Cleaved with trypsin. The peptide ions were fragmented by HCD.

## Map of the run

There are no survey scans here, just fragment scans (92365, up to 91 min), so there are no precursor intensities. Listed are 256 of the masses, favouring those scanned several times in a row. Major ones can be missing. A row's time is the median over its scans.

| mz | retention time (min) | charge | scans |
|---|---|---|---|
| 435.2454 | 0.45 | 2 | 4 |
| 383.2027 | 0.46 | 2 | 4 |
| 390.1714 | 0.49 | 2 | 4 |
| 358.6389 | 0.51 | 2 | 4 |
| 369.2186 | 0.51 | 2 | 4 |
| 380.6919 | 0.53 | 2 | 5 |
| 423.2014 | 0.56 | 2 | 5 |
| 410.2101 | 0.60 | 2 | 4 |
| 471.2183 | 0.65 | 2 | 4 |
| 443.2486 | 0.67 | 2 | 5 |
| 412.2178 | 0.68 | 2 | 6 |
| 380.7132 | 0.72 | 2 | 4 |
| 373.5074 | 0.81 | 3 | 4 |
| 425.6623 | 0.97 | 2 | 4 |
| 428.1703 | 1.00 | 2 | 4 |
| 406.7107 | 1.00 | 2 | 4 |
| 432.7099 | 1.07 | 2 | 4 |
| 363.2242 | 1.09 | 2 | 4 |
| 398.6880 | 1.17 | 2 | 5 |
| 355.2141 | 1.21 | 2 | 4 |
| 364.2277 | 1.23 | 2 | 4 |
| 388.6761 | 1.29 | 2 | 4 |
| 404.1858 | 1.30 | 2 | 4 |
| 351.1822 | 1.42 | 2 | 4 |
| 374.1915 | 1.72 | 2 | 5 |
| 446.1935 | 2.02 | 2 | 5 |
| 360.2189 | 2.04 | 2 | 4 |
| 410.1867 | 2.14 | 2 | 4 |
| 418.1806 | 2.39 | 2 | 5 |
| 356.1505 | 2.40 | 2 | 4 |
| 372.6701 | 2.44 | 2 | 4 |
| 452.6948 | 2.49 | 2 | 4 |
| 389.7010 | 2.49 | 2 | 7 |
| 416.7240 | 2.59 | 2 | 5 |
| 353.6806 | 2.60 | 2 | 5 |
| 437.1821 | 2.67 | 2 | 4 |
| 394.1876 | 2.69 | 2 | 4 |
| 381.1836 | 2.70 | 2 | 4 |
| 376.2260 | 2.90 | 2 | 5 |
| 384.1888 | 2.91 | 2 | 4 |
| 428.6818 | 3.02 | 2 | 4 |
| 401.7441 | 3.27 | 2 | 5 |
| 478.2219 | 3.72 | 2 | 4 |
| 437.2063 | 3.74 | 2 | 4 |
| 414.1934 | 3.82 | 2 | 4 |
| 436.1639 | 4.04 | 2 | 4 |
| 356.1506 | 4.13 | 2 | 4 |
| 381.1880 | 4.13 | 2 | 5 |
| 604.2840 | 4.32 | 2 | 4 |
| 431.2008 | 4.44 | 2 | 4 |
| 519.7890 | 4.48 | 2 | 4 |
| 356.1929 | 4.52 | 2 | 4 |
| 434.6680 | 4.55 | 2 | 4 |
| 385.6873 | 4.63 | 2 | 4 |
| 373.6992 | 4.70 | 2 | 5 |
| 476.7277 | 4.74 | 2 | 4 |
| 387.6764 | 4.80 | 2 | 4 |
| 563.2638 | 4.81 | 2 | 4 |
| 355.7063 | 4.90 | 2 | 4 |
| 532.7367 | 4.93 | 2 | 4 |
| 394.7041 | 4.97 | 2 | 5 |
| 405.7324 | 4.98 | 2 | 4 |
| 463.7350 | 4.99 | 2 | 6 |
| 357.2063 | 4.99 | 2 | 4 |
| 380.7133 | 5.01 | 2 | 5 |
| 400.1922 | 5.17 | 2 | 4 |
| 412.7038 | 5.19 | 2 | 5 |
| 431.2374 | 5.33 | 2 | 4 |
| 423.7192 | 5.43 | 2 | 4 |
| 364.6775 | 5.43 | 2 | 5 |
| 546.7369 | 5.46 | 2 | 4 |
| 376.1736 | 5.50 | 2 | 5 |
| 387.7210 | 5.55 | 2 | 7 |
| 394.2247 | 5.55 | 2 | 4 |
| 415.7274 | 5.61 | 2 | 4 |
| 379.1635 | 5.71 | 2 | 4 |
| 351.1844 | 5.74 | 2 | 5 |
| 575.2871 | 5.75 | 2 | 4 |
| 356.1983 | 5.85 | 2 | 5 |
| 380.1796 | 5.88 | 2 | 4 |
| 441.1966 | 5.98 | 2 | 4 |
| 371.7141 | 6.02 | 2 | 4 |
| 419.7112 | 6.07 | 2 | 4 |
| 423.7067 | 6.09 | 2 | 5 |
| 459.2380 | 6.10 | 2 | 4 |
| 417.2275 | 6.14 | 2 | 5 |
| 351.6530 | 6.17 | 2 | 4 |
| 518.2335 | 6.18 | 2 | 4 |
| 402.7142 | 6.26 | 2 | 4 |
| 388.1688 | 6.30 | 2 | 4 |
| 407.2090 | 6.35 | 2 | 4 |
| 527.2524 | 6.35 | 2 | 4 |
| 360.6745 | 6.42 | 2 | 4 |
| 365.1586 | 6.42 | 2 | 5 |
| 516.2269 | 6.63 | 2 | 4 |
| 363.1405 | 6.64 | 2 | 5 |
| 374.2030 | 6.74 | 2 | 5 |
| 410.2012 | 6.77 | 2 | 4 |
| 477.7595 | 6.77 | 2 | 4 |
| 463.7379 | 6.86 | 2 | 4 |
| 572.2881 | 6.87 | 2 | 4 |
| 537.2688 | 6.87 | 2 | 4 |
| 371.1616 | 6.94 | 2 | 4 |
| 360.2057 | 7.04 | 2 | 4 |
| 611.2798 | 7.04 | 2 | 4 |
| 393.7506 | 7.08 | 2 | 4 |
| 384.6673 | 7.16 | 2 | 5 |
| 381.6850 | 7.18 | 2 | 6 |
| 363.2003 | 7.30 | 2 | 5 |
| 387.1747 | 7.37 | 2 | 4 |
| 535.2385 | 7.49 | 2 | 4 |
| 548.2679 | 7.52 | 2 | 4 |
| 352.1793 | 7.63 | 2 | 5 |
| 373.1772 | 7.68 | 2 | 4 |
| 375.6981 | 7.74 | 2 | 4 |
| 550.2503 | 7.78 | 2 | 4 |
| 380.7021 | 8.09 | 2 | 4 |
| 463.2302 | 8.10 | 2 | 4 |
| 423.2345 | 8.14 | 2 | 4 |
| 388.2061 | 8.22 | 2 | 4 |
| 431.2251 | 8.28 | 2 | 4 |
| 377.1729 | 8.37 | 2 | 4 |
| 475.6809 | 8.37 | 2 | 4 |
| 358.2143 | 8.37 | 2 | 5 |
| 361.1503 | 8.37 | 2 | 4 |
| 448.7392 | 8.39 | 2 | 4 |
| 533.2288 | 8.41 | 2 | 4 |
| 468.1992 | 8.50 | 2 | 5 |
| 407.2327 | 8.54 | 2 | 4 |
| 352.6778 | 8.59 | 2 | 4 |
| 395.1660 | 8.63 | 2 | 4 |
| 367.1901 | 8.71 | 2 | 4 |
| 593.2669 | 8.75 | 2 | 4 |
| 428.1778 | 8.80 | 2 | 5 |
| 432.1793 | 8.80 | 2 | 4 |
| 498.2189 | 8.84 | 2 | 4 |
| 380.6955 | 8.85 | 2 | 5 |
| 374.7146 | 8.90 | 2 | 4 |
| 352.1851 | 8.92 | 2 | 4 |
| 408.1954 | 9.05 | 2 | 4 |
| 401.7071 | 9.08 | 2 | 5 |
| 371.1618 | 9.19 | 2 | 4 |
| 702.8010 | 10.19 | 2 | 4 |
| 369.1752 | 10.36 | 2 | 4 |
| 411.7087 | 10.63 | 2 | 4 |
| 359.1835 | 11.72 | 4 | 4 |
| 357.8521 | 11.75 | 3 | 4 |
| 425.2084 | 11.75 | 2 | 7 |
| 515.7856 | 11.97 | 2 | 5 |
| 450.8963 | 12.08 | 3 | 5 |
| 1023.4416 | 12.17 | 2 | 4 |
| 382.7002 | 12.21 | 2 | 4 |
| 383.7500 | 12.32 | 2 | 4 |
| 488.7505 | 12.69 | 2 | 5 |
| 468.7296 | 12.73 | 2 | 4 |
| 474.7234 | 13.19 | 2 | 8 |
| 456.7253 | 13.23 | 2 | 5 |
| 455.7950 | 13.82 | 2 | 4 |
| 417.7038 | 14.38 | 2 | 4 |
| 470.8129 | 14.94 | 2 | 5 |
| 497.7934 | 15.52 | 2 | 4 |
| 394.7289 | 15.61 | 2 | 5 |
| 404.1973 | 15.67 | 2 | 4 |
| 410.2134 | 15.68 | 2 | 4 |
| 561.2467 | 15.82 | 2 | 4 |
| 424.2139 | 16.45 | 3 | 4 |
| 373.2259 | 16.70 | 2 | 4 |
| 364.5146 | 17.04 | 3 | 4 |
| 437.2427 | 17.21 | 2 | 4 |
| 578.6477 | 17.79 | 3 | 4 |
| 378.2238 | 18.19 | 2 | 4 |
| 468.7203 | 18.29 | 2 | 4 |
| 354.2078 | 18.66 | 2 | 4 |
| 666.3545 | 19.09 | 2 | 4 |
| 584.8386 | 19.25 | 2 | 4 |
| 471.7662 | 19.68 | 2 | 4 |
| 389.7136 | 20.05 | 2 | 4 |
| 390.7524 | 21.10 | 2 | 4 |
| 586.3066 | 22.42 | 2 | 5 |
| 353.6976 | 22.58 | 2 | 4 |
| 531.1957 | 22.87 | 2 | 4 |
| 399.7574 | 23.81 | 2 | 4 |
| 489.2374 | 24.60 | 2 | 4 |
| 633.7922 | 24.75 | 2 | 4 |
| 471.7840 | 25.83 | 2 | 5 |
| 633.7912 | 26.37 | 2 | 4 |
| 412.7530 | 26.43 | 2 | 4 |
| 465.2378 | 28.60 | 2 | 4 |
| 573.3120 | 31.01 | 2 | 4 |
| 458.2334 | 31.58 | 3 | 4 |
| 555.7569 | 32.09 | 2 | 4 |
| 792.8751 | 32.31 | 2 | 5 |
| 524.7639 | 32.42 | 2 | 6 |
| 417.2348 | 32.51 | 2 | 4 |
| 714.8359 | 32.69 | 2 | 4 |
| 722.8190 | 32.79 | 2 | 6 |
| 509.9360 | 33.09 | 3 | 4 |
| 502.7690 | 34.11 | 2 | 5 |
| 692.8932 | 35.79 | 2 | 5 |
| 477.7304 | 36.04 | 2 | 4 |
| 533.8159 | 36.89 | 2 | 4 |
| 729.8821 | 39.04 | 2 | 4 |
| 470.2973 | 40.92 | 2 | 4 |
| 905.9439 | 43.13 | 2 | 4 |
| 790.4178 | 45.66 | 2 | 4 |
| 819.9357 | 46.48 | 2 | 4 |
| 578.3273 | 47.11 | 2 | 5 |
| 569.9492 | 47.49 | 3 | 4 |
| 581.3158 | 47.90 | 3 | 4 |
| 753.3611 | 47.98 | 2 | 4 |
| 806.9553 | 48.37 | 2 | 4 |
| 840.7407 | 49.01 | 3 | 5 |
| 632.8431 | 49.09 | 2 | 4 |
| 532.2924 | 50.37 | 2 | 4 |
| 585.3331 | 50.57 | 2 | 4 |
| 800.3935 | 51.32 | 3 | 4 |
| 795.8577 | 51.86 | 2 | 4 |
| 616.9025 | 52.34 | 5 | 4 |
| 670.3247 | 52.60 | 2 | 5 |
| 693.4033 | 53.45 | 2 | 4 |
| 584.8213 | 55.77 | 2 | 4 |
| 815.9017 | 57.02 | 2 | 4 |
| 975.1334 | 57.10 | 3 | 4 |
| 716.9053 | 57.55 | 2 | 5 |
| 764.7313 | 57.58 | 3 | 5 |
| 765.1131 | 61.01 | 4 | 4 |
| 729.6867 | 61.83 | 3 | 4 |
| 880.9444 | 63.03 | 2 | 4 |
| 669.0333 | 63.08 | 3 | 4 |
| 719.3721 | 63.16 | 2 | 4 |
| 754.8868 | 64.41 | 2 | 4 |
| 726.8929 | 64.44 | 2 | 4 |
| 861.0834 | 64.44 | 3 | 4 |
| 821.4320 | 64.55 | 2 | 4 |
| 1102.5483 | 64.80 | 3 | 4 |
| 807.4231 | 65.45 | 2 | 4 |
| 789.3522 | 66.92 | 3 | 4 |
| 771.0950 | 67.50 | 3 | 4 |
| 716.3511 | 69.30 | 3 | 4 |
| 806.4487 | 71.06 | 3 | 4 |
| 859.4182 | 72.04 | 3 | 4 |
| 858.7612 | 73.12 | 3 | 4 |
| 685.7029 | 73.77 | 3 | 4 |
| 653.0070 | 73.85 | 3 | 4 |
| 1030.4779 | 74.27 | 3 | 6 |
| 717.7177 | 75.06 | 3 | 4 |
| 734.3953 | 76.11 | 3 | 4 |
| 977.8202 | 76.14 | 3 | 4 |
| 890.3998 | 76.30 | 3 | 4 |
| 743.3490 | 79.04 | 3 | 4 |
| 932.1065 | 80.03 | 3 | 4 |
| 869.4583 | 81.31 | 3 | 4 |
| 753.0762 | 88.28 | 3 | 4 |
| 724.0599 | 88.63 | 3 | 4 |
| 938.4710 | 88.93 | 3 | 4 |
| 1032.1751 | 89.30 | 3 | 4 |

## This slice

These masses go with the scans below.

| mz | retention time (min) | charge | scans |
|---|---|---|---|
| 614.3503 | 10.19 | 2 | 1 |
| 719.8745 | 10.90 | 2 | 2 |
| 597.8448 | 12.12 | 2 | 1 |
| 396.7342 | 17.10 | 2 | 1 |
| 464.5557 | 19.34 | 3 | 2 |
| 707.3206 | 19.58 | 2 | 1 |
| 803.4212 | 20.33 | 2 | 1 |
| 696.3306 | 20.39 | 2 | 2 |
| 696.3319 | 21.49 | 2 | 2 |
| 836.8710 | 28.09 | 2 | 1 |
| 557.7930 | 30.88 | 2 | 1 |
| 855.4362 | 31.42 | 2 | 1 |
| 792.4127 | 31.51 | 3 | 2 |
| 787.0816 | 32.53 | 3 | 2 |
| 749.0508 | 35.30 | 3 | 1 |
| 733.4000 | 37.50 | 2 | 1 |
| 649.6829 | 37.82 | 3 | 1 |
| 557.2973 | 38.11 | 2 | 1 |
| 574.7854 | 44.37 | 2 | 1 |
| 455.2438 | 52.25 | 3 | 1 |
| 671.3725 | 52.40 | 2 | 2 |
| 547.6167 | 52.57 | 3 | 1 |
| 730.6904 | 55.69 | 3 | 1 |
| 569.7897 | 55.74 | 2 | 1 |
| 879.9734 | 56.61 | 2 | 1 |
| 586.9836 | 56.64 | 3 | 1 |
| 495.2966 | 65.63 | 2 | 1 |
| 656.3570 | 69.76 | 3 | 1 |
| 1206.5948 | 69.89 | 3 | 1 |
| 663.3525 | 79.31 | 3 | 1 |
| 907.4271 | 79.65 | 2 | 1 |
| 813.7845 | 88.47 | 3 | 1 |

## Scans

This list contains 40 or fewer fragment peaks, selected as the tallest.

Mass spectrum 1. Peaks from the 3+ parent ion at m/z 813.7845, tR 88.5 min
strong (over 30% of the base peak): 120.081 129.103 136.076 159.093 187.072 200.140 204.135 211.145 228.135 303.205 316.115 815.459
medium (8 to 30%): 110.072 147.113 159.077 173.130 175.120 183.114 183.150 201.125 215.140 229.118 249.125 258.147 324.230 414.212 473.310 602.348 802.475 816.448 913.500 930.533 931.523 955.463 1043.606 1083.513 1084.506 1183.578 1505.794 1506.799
Best hit: NIWANDLAASLNLLQSLEGIVGK, very likely, 90%
Interpreted peaks:
129.103,y_1-18
147.113,y_1
159.093,immonium W
200.140,a_2
204.135,y_2
228.135,b_2
303.205,y_3
414.212,b_3
473.310,y_5
602.348,y_6
802.475,y_8
913.500,y_9-17
930.533,y_9
1043.606,y_10

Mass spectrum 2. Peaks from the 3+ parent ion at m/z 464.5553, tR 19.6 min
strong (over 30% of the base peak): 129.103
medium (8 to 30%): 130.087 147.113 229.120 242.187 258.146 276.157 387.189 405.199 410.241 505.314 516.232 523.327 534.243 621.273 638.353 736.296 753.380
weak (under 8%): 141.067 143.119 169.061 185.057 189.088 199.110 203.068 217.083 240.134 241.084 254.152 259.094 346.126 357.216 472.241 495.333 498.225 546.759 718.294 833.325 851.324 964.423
Best hit: EGLKLDDSEEEK, near certain, 99%
Interpreted peaks:
129.103,y_1-18
130.087,y_1-17
147.113,y_1
169.061,b_2-18
185.057,internal DS-18
189.088,internal SE-28
203.068,internal DS
217.083,internal SE
229.120,internal LD
241.084,internal EE-18
242.187,internal LK
258.146,y_2-18
259.094,internal EE
276.157,y_2
346.126,internal SEE
357.216,internal KLD
387.189,y_3-18
405.199,y_3
410.241,b_4-18
472.241,internal KLDD
516.232,y_4-18
523.327,b_5-18
534.243,y_4
546.759,y_9^2+
621.273,y_5
638.353,b_6-18
718.294,y_6-18
736.296,y_6
753.380,b_7-18
833.325,y_7-18
851.324,y_7
964.423,y_8

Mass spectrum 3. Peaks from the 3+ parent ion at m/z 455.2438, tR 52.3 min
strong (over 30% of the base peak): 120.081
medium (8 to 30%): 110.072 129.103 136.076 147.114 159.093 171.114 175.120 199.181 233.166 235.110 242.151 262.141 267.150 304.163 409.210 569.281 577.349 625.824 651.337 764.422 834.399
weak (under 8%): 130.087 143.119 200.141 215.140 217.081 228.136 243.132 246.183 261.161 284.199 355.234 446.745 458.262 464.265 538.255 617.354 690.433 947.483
Best hit: IINVIGEAIDER with a sodium ion in place of a proton (+21.982 Da); the site is not settled, toss-up, 40%; GILTIDEKMTDK, long shot, 10%; something else, toss-up, 50%
The evidence is split between these peptides.
Interpreted peaks (top candidate):
175.120,y_1
199.181,a_2
304.163,y_2
569.281,y_10^2+
625.824,y_11^2+

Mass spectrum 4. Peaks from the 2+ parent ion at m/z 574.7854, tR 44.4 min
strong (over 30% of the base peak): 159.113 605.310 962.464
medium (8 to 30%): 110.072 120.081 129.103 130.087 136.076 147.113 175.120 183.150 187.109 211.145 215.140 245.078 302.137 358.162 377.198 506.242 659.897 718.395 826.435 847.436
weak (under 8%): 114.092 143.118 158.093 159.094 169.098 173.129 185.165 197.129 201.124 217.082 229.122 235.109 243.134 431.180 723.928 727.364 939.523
Best hit: SVDELVEMAR, near certain, 99%
Interpreted peaks:
158.093,y_1-17
159.113,a_2
169.098,b_2-18
175.120,y_1
187.109,b_2
215.140,internal EL-28
217.082,internal DE-28
243.134,internal EL
245.078,internal DE
302.137,b_3
358.162,internal DEL
377.198,y_3
431.180,b_4
506.242,y_4
605.310,y_5
718.395,y_6
847.436,y_7
962.464,y_8

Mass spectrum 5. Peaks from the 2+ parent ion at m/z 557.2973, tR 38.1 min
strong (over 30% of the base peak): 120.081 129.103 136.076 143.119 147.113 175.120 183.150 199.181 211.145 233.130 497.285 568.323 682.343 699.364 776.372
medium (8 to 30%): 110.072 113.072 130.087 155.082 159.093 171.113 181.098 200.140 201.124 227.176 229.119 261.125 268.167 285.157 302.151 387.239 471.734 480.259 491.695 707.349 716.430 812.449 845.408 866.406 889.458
Best hit: FGPLMAPPQR, near certain, 99%
Interpreted peaks:
120.081,immonium F
175.120,y_1
268.167,internal GPL
302.151,b_3
480.259,y_4-17
497.285,y_4
568.323,y_5
682.343,y_6-17
699.364,y_6
812.449,y_7

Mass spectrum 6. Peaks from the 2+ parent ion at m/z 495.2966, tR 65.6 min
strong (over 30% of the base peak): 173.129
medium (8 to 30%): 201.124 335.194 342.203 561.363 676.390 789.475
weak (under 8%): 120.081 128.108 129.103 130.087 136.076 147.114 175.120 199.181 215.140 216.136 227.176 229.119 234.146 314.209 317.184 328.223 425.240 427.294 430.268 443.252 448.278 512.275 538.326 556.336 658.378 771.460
Best hit: SILDLLTSK, near certain, 99%
Interpreted peaks:
129.103,y_1-18
130.087,y_1-17
147.114,y_1
173.129,a_2
199.181,internal IL-28
201.124,b_2
215.140,internal LT
216.136,y_2-18
227.176,internal IL
229.119,internal LD
234.146,y_2
314.209,b_3
317.184,y_3-18
328.223,internal LLT
335.194,y_3
342.203,internal ILD
430.268,y_4-18
443.252,internal DLLT
448.278,y_4
561.363,y_5
658.378,y_6-18
676.390,y_6
771.460,y_7-18
789.475,y_7

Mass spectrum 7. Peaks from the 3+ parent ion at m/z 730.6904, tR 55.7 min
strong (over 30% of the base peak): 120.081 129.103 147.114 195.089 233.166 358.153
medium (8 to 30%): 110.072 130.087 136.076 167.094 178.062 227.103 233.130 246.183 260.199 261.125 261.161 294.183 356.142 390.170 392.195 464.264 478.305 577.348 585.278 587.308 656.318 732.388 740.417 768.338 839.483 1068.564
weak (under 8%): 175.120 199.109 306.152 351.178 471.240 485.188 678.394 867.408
Best hit: NVHILYVPEEEVGGFDGMGK, very likely, 90%
Interpreted peaks:
110.072,immonium H
120.081,immonium F
129.103,y_1-18
130.087,y_1-17
136.076,immonium Y
147.114,y_1
199.109,internal PE-28
227.103,internal PE
351.178,b_3
392.195,y_4
464.264,b_4
485.188,internal PEEE
577.348,b_5
740.417,b_6
768.338,y_8
839.483,b_7
867.408,y_9

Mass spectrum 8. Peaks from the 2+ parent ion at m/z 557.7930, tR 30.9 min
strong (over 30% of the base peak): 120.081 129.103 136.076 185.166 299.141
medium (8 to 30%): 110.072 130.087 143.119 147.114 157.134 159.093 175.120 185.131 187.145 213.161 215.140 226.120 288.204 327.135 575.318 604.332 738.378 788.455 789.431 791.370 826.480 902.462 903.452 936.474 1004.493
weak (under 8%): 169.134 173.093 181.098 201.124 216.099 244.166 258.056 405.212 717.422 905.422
Best hit: YYAISQIEK, near certain, 99%
Interpreted peaks:
129.103,y_1-18
130.087,y_1-17
136.076,immonium Y
147.114,y_1
299.141,a_2
327.135,b_2
604.332,y_5
717.422,y_6
788.455,y_7

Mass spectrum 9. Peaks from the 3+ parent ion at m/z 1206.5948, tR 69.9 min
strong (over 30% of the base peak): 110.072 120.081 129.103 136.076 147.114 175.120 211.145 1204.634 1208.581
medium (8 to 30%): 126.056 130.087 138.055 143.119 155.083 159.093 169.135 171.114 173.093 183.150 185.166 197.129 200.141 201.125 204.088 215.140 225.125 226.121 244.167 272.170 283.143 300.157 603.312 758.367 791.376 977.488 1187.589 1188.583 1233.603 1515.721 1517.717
Best hit: TAVDDALFADYKPTNAFLFPGQGAQSVGMGAEAQK isolated at M+2, toss-up, 55%; something else, toss-up, 45%
Interpreted peaks:
120.081,immonium F
129.103,y_1-18
130.087,y_1-17
136.076,immonium Y
147.114,y_1
155.083,b_2-18
173.093,b_2
244.167,a_3
283.143,internal PGQ
300.157,internal DAL
603.312,y_6
758.367,y_16^2+
791.376,y_8
977.488,y_10
1233.603,y_13
1515.721,y_16

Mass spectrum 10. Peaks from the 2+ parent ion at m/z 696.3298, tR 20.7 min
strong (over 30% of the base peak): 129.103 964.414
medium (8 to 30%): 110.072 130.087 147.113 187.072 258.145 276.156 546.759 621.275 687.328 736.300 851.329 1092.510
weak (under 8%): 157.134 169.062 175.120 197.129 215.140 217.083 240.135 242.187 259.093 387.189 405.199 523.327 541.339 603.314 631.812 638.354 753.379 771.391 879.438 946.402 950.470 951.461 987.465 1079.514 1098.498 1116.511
The same neutral mass as scan 2, in a different charge state. Shared peaks include scan 2's y_1, y_2, y_3, y_5, y_6, y_7, y_8 and y_9^2+.
Best hit: EGLKLDDSEEEK, near certain, 99%
Interpreted peaks:
129.103,y_1-18
130.087,y_1-17
147.113,y_1
169.062,b_2-18
187.072,b_2
217.083,internal SE
242.187,internal LK
258.145,y_2-18
259.093,internal EE
276.156,y_2
387.189,y_3-18
405.199,y_3
523.327,b_5-18
541.339,b_5
546.759,y_9^2+
621.275,y_5
631.812,y_11^2+
638.354,b_6-18
687.328,parent-18^2+
736.300,y_6
753.379,b_7-18
771.391,b_7
851.329,y_7
946.402,y_8-18
964.414,y_8
987.465,b_9
1092.510,y_9
1098.498,b_10-18
1116.511,b_10

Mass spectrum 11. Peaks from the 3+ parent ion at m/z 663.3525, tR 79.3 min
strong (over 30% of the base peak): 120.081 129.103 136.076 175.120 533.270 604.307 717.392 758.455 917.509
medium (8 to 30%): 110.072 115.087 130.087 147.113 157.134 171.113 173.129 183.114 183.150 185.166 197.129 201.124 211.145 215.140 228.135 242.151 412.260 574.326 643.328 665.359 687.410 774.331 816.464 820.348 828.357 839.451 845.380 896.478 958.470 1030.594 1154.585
Best hit: LSDPFGNNLLTVIAGTAER, near certain, 99%
Interpreted peaks:
120.081,immonium F
173.129,a_2
175.120,y_1
183.114,b_2-18
197.129,internal LT-18
201.124,b_2
215.140,internal LT
228.135,internal NL
242.151,internal IAG
533.270,y_5
604.307,y_6
717.392,y_7
816.464,y_8
828.357,b_8-17
845.380,b_8
917.509,y_9
958.470,b_9
1030.594,y_10
1154.585,b_11-18

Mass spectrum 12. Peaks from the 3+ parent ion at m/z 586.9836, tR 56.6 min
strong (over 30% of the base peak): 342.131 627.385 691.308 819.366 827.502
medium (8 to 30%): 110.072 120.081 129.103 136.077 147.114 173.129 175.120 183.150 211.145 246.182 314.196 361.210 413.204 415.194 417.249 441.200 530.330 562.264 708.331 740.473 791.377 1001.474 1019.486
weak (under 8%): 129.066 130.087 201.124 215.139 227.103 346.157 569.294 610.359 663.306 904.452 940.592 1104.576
Best hit: REEFEQISIPILER, near certain, 99%
Interpreted peaks:
120.081,immonium F
173.129,internal IS-28
175.120,y_1
183.150,internal IP-28
201.124,internal IS
211.145,internal IP
314.196,y_5^2+
346.157,b_5^2+
415.194,b_3
417.249,y_3
530.330,y_4
562.264,b_4
610.359,y_5-17
627.385,y_5
691.308,b_5
740.473,y_6
791.377,a_6
819.366,b_6
827.502,y_7
940.592,y_8
1001.474,b_8-18
1019.486,b_8

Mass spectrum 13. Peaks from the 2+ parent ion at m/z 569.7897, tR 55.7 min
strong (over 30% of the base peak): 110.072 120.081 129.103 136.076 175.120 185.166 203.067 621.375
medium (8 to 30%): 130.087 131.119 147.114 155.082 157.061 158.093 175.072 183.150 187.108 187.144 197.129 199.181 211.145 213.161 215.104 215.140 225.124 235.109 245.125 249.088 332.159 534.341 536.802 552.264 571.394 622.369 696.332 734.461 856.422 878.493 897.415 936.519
Best hit: SDSDLSVLFR, near certain, 99%
Interpreted peaks:
120.081,immonium F
158.093,y_1-17
175.072,a_2
175.120,y_1
203.067,b_2
534.341,y_4
621.375,y_5
734.461,y_6
936.519,y_8

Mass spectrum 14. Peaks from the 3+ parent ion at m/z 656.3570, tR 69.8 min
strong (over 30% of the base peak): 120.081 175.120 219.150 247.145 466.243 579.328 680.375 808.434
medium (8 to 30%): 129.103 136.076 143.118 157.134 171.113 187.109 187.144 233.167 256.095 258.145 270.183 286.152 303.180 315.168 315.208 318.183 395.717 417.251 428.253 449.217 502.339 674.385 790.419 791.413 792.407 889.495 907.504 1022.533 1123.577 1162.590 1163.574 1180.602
Best hit: VFIGLSGLGTDVQTLYQR, near certain, 99%
Interpreted peaks:
120.081,immonium F
136.076,immonium Y
143.118,internal IG-28
171.113,internal IG
175.120,y_1
219.150,a_2
247.145,b_2
258.145,internal GLS
286.152,y_2-17
303.180,y_2
315.168,internal GLSG
318.183,internal FIG
395.717,y_6-18^2+
417.251,b_4
449.217,y_3-17
466.243,y_3
579.328,y_4
674.385,b_7
680.375,y_5
790.419,y_6-18
791.413,y_6-17
808.434,y_6
889.495,y_7-18
907.504,y_7
1022.533,y_8
1123.577,y_9
1162.590,y_10-18
1163.574,y_10-17
1180.602,y_10

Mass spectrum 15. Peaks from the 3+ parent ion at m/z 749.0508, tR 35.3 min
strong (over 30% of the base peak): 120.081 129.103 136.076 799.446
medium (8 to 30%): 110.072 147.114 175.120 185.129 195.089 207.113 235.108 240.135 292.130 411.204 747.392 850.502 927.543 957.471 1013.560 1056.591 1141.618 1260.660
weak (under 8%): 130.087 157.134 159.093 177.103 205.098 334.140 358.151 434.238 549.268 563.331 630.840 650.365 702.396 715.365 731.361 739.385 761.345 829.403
Best hit: KAAEDSLNQFQYTPQHLVR, very likely, 90%
Interpreted peaks:
110.072,immonium H
120.081,immonium F
136.076,immonium Y
175.120,y_1
715.365,b_7
829.403,b_8
850.502,y_7
957.471,b_9
1013.560,y_8
1141.618,y_9

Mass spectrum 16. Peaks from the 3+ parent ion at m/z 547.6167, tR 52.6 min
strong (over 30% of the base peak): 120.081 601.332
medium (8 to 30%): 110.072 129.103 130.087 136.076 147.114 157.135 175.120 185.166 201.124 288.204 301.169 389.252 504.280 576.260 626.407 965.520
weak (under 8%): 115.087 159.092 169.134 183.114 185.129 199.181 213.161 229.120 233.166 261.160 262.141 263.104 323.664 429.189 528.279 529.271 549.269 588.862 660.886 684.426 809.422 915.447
Best hit: unidentified

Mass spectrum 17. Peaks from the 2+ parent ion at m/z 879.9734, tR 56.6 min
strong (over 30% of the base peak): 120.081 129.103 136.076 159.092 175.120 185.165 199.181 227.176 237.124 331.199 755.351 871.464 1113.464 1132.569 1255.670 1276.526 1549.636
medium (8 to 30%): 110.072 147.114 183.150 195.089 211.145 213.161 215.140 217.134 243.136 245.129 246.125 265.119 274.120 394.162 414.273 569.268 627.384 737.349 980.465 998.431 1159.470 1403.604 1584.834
Best hit: REEFEQISIPILER, toss-up, 60%; something else, toss-up, 40%
Interpreted peaks:
120.081,immonium F
175.120,y_1
627.384,y_5
871.464,parent-17^2+
1132.569,b_9
1584.834,b_13

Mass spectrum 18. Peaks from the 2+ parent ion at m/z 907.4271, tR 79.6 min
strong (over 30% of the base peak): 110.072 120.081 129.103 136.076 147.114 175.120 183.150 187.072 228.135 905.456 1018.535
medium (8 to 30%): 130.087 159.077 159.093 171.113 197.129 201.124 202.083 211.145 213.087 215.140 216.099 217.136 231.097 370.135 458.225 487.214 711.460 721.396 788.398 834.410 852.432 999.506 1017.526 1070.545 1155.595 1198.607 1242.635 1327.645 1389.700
Best hit: DASNVEQAFMAMTSAIK, near certain, 99%
Interpreted peaks:
120.081,immonium F
129.103,y_1-18
130.087,y_1-17
147.114,y_1
159.077,a_2
187.072,b_2
370.135,b_4-18
487.214,b_5
721.396,y_7
852.432,y_8
999.506,y_9
1070.545,y_10
1198.607,y_11
1327.645,y_12

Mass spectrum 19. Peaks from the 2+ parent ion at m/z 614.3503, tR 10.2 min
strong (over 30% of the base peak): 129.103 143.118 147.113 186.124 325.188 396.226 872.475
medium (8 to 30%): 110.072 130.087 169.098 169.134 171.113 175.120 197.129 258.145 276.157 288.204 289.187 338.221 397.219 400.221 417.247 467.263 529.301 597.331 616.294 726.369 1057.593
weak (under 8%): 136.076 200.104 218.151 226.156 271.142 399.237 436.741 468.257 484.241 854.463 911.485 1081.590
Best hit: GIGKPKEEIEK, very likely, 90%
Interpreted peaks:
129.103,y_1-18
130.087,y_1-17
143.118,a_2
147.113,y_1
171.113,b_2
258.145,y_2-18
276.157,y_2
338.221,b_4-18
436.741,y_7^2+
484.241,internal PKEE
529.301,y_9^2+
597.331,internal PKEEI
726.369,internal PKEEIE
854.463,y_7-18
872.475,y_7
1057.593,y_9
1081.590,b_10

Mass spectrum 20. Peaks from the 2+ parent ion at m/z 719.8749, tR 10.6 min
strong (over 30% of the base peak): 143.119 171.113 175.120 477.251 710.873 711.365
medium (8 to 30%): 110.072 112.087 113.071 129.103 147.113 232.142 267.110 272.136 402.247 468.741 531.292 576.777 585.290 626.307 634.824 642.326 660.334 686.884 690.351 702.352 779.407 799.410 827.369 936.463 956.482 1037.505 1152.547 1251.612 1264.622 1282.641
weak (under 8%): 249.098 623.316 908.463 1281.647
Best hit: AVVSEHREELNR, near certain, 99%
Interpreted peaks:
110.072,immonium H
112.087,immonium R-17
143.119,a_2
171.113,b_2
175.120,y_1
249.098,internal EH-18
267.110,internal EH
272.136,y_2-17
402.247,y_3
468.741,y_7-17^2+
477.251,y_7^2+
531.292,y_4
576.777,y_9-17^2+
585.290,y_9^2+
623.316,b_6
626.307,y_10-17^2+
634.824,y_10^2+
642.326,y_5-18
660.334,y_5
710.873,parent-18^2+
711.365,parent-17^2+
799.410,y_6-17
908.463,b_8
936.463,y_7-17
1037.505,b_9
1152.547,y_9-17
1251.612,y_10-17
1264.622,b_11

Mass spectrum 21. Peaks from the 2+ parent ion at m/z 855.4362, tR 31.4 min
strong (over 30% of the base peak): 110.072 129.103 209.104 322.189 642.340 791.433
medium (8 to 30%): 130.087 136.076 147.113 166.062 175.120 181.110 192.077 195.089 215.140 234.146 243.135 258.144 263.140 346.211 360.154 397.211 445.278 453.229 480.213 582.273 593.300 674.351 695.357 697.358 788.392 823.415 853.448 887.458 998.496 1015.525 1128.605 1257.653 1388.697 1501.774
Best hit: AHLMEIQVNGGDVAQK, near certain, 99%
Interpreted peaks:
110.072,immonium H
129.103,y_1-18
130.087,y_1-17
147.113,y_1
181.110,a_2
209.104,b_2
215.140,internal EI-28
243.135,internal EI
258.144,y_2-17
322.189,b_3
346.211,y_3
445.278,y_4
453.229,b_4
582.273,b_5
674.351,y_7
695.357,b_6
788.392,y_8
823.415,b_7
887.458,y_9
998.496,y_10-17
1015.525,y_10
1128.605,y_11
1257.653,y_12
1388.697,y_13
1501.774,y_14

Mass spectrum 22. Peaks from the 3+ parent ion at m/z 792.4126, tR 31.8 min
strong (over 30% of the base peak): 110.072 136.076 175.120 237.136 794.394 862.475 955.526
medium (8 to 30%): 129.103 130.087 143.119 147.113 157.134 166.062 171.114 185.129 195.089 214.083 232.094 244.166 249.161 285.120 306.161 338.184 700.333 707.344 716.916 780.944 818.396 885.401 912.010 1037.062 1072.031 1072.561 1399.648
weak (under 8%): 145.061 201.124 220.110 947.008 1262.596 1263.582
Best hit: SGSAYSVYQQHLANRP[+15.9949]VNVLR, long shot, 20%; SGSAYSVYQQH[+15.9949]LANRPVNVLR, long shot, 20%; something else, toss-up, 60%
The doubt is over which residue is modified.
Interpreted peaks (top candidate):
110.072,immonium H
136.076,immonium Y
145.061,b_2
157.134,internal LA-28
175.120,y_1
185.129,internal LA
214.083,b_3-18
232.094,b_3
285.120,b_4-18
716.916,y_12^2+
780.944,y_13^2+
862.475,y_14^2+
912.010,y_15^2+
947.008,y_16-17^2+
955.526,y_16^2+
1037.062,y_17^2+

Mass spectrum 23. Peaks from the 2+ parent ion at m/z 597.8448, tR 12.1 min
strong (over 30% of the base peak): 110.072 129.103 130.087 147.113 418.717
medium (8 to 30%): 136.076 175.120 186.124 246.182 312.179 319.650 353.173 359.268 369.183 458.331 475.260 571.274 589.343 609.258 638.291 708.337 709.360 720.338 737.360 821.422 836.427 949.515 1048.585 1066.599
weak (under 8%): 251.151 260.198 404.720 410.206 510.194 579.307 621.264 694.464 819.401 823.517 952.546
Best hit: KNEEHVVLVK, near certain, 99%
Interpreted peaks:
110.072,immonium H
129.103,y_1-18
130.087,y_1-17
147.113,y_1
246.182,y_2
319.650,b_5^2+
359.268,y_3
369.183,b_6^2+
410.206,b_7-17^2+
418.717,b_7^2+
458.331,y_4
475.260,b_8^2+
510.194,internal NEEH
589.343,parent-17^2+
621.264,b_5-17
638.291,b_5
694.464,y_6
720.338,b_6-17
737.360,b_6
819.401,b_7-17
823.517,y_7
836.427,b_7
949.515,b_8
952.546,y_8
1048.585,b_9
1066.599,y_9

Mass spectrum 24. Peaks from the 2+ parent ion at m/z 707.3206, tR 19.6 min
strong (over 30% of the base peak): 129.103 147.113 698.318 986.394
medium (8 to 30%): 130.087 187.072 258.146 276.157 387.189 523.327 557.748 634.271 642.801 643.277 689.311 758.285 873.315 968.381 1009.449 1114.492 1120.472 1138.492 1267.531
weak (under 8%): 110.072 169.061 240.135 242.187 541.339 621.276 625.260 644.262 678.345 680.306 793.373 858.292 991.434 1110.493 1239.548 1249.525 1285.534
Compared with scan 10, the neutral mass is about 21.98 Da heavier. Recurring here: that scan's b_2, b_5, y_1, y_2 and y_5. Moved by the same mass: scan 10's b_7 to 793.373, b_9 to 1009.449, b_10 to 1138.492, y_7 to 873.315, y_8 to 986.394.
Best hit: EGLKLDDSEEEK with a sodium ion in place of a proton (+21.982 Da); the site is not settled, very likely, 90%
Interpreted peaks:
129.103,y_1-18
130.087,y_1-17
147.113,y_1
169.061,b_2-18
187.072,b_2
242.187,internal LK
258.146,y_2-18
276.157,y_2
387.189,y_3-18
523.327,b_5-18
541.339,b_5
557.748,y_9^2+
621.276,y_5
625.260,b_11-18^2+
634.271,b_11^2+
642.801,y_11^2+
678.345,b_6
698.318,parent-18^2+
793.373,b_7
873.315,y_7
968.381,y_8-18
986.394,y_8
991.434,b_9-18
1009.449,b_9
1110.493,a_10
1114.492,y_9
1120.472,b_10-18
1138.492,b_10
1239.548,a_11
1249.525,b_11-18
1267.531,b_11

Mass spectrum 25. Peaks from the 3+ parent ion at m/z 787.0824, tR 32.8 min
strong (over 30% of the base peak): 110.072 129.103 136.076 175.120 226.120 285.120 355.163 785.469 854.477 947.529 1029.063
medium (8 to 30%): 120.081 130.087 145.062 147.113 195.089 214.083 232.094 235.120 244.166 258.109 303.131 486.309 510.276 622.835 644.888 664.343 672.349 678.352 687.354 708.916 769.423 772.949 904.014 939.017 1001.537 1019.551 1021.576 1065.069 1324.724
Best hit: SGSAYSVYQQHLANRPVNVLR, near certain, 99%
Interpreted peaks:
110.072,immonium H
136.076,immonium Y
145.062,b_2
175.120,y_1
214.083,b_3-18
232.094,b_3
285.120,b_4-18
303.131,b_4
644.888,y_11^2+
708.916,y_12^2+
772.949,y_13^2+
854.477,y_14^2+
904.014,y_15^2+
939.017,y_16-17^2+
947.529,y_16^2+
1029.063,y_17^2+

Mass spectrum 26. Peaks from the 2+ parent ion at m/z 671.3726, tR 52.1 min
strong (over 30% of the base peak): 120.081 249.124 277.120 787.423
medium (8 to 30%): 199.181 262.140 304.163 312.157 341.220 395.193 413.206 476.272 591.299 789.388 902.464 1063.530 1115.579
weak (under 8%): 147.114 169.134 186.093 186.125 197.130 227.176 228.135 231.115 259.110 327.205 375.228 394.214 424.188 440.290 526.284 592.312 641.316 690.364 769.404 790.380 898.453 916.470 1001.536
Best hit: IINVIGEAIDER, very likely, 90%
Interpreted peaks:
199.181,a_2
227.176,b_2
304.163,y_2
341.220,b_3
395.193,y_7^2+
440.290,b_4
789.388,y_7
902.464,y_8
1001.536,y_9
1115.579,y_10
Further peaks fit a co-eluting peptide: FEFEPVDTIDK (2+), giving y_1 147.114, y_2 262.140, b_2 277.120, y_3 375.228, b_3 424.188, y_4 476.272, y_5 591.299, y_7 787.423, y_8 916.470

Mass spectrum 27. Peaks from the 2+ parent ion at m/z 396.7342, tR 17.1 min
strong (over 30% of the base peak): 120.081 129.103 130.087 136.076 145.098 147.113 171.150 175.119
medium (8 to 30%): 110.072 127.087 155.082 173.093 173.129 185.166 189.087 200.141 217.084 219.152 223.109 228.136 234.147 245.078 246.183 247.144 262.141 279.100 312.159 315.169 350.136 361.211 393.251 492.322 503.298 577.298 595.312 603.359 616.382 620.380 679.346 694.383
Best hit: ATQVFVK, very likely, 95%
Interpreted peaks:
120.081,immonium F
129.103,y_1-18
130.087,y_1-17
145.098,a_2
147.113,y_1
155.082,b_2-18
173.093,b_2
200.141,internal QV-28
219.152,internal VF-28
228.136,internal QV
246.183,y_2
247.144,internal VF
393.251,y_3
492.322,y_4
603.359,y_5-17
620.380,y_5

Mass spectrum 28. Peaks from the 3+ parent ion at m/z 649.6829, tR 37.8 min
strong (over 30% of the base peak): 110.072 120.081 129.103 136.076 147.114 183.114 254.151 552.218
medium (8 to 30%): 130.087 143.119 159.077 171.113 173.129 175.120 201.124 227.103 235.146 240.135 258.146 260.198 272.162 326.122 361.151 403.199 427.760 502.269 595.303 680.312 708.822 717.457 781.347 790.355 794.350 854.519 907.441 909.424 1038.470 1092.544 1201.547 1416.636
Best hit: QSHLEDAQLAHAVSLSLK, very likely, 90%
Interpreted peaks:
110.072,immonium H
129.103,y_1-18
130.087,y_1-17
147.114,y_1
240.135,internal AVS-18
258.146,internal AVS
260.198,y_2
427.760,y_8^2+
717.457,y_7
781.347,b_7
854.519,y_8
909.424,b_8

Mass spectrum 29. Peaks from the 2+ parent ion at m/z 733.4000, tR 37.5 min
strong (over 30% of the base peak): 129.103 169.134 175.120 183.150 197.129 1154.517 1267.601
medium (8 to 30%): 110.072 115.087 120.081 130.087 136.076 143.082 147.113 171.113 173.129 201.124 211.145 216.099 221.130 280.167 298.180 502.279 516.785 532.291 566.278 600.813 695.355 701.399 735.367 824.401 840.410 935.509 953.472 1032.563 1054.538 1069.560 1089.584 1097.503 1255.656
Best hit: PLSVSTGNTVLYSK, likely, 75%; something else, long shot, 25%
Interpreted peaks:
129.103,y_1-18
130.087,y_1-17
136.076,immonium Y
147.113,y_1
183.150,a_2
211.145,b_2
280.167,b_3-18
298.180,b_3
840.410,b_9-17
1069.560,y_10
1255.656,y_12

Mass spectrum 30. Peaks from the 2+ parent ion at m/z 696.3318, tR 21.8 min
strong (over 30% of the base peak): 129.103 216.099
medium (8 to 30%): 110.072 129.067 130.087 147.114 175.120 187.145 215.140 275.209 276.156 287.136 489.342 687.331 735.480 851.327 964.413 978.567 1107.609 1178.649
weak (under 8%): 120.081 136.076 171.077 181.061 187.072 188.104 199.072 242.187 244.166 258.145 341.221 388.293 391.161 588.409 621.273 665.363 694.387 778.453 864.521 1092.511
The same precursor as scan 10. Shared peaks include that scan's b_2, y_1, y_2, y_5, y_7, y_8 and y_9.
Best hit: EGLKLDDSEEEK, very likely, 95%
Interpreted peaks:
129.103,y_1-18
130.087,y_1-17
147.114,y_1
187.072,b_2
258.145,y_2-18
276.156,y_2
621.273,y_5
687.331,parent-18^2+
851.327,y_7
964.413,y_8
1092.511,y_9

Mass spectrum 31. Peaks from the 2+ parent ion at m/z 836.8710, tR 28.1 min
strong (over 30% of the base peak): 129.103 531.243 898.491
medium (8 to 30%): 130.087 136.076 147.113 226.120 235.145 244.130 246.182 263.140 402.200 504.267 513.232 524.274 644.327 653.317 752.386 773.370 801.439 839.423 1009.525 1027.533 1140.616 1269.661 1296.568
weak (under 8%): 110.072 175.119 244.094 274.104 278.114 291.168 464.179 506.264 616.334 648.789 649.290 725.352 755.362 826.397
Best hit: VYNPDEETFESSQK, very likely, 90%
Interpreted peaks:
129.103,y_1-18
130.087,y_1-17
136.076,immonium Y
147.113,y_1
235.145,a_2
263.140,b_2
648.789,y_11^2+
649.290,y_11^2+ 13C
725.352,y_6
826.397,y_7
1296.568,y_11
Further peaks fit a co-eluting peptide: TGDKEIEPPTVEEVK (2+), giving y_2 246.182, b_3 274.104, b_4 402.200, y_4 504.267, b_5 531.243, b_6 644.327, b_7 773.370, y_7 801.439, y_8 898.491, y_9 1027.533, y_10 1140.616, y_11 1269.661

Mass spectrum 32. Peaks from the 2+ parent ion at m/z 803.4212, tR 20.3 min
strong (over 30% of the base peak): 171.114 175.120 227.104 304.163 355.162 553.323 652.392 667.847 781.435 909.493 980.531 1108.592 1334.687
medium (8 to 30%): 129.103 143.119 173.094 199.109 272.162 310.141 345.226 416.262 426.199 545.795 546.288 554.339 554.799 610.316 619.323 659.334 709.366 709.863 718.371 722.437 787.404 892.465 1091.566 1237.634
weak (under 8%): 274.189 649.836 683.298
Best hit: VATPEQAQEVHAAVR, near certain, 99%
Interpreted peaks:
143.119,a_2
171.114,b_2
173.094,internal AT
175.120,y_1
199.109,internal TP
227.104,internal PE
272.162,b_3
274.189,y_2
345.226,y_3
355.162,internal PEQ
416.262,y_4
426.199,internal PEQA
545.795,y_10-18^2+
546.288,y_10-17^2+
553.323,y_5
554.799,y_10^2+
610.316,y_11-18^2+
619.323,y_11^2+
652.392,y_6
659.334,y_12-17^2+
667.847,y_12^2+
683.298,internal PEQAQE
709.366,y_13-18^2+
709.863,y_13-17^2+
718.371,y_13^2+
781.435,y_7
892.465,y_8-17
909.493,y_8
980.531,y_9
1091.566,y_10-17
1108.592,y_10
1237.634,y_11
1334.687,y_12

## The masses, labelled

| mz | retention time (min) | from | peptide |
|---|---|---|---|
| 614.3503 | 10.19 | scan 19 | GIGKPKEEIEK |
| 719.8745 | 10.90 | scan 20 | AVVSEHREELNR |
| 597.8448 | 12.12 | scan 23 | KNEEHVVLVK |
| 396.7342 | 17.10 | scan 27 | ATQVFVK |
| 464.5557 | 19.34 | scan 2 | EGLKLDDSEEEK |
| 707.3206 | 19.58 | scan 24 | EGLKLDDSEEEK with a sodium ion in place of a proton (+21.982 Da) (unlocalised) |
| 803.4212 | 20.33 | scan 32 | VATPEQAQEVHAAVR |
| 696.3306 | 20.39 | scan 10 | EGLKLDDSEEEK |
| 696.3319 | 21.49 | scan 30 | EGLKLDDSEEEK |
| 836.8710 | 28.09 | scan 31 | VYNPDEETFESSQK |
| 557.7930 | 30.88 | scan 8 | YYAISQIEK |
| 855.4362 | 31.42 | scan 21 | AHLMEIQVNGGDVAQK |
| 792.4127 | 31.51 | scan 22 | SGSAYSVYQQHLANRP[+15.9949]VNVLR (only a guess) |
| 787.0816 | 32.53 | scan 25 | SGSAYSVYQQHLANRPVNVLR |
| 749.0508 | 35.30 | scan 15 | KAAEDSLNQFQYTPQHLVR |
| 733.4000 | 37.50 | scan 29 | PLSVSTGNTVLYSK (uncertain) |
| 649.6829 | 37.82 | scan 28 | QSHLEDAQLAHAVSLSLK |
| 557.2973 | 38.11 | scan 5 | FGPLMAPPQR |
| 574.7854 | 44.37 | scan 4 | SVDELVEMAR |
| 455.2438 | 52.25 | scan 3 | IINVIGEAIDER + a sodium ion in place of a proton (+21.982 Da) (site open) (only a guess) |
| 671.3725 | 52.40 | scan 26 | IINVIGEAIDER |
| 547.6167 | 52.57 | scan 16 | no label |
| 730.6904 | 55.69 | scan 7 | NVHILYVPEEEVGGFDGMGK |
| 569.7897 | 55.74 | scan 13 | SDSDLSVLFR |
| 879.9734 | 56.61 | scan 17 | REEFEQISIPILER (uncertain) |
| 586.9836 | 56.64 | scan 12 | REEFEQISIPILER |
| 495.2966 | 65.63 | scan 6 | SILDLLTSK |
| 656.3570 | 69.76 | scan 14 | VFIGLSGLGTDVQTLYQR |
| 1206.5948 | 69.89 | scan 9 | TAVDDALFADYKPTNAFLFPGQGAQSVGMGAEAQK isolated at M+2 (uncertain) |
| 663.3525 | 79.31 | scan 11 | LSDPFGNNLLTVIAGTAER |
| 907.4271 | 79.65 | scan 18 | DASNVEQAFMAMTSAIK |
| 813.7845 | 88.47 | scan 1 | NIWANDLAASLNLLQSLEGIVGK |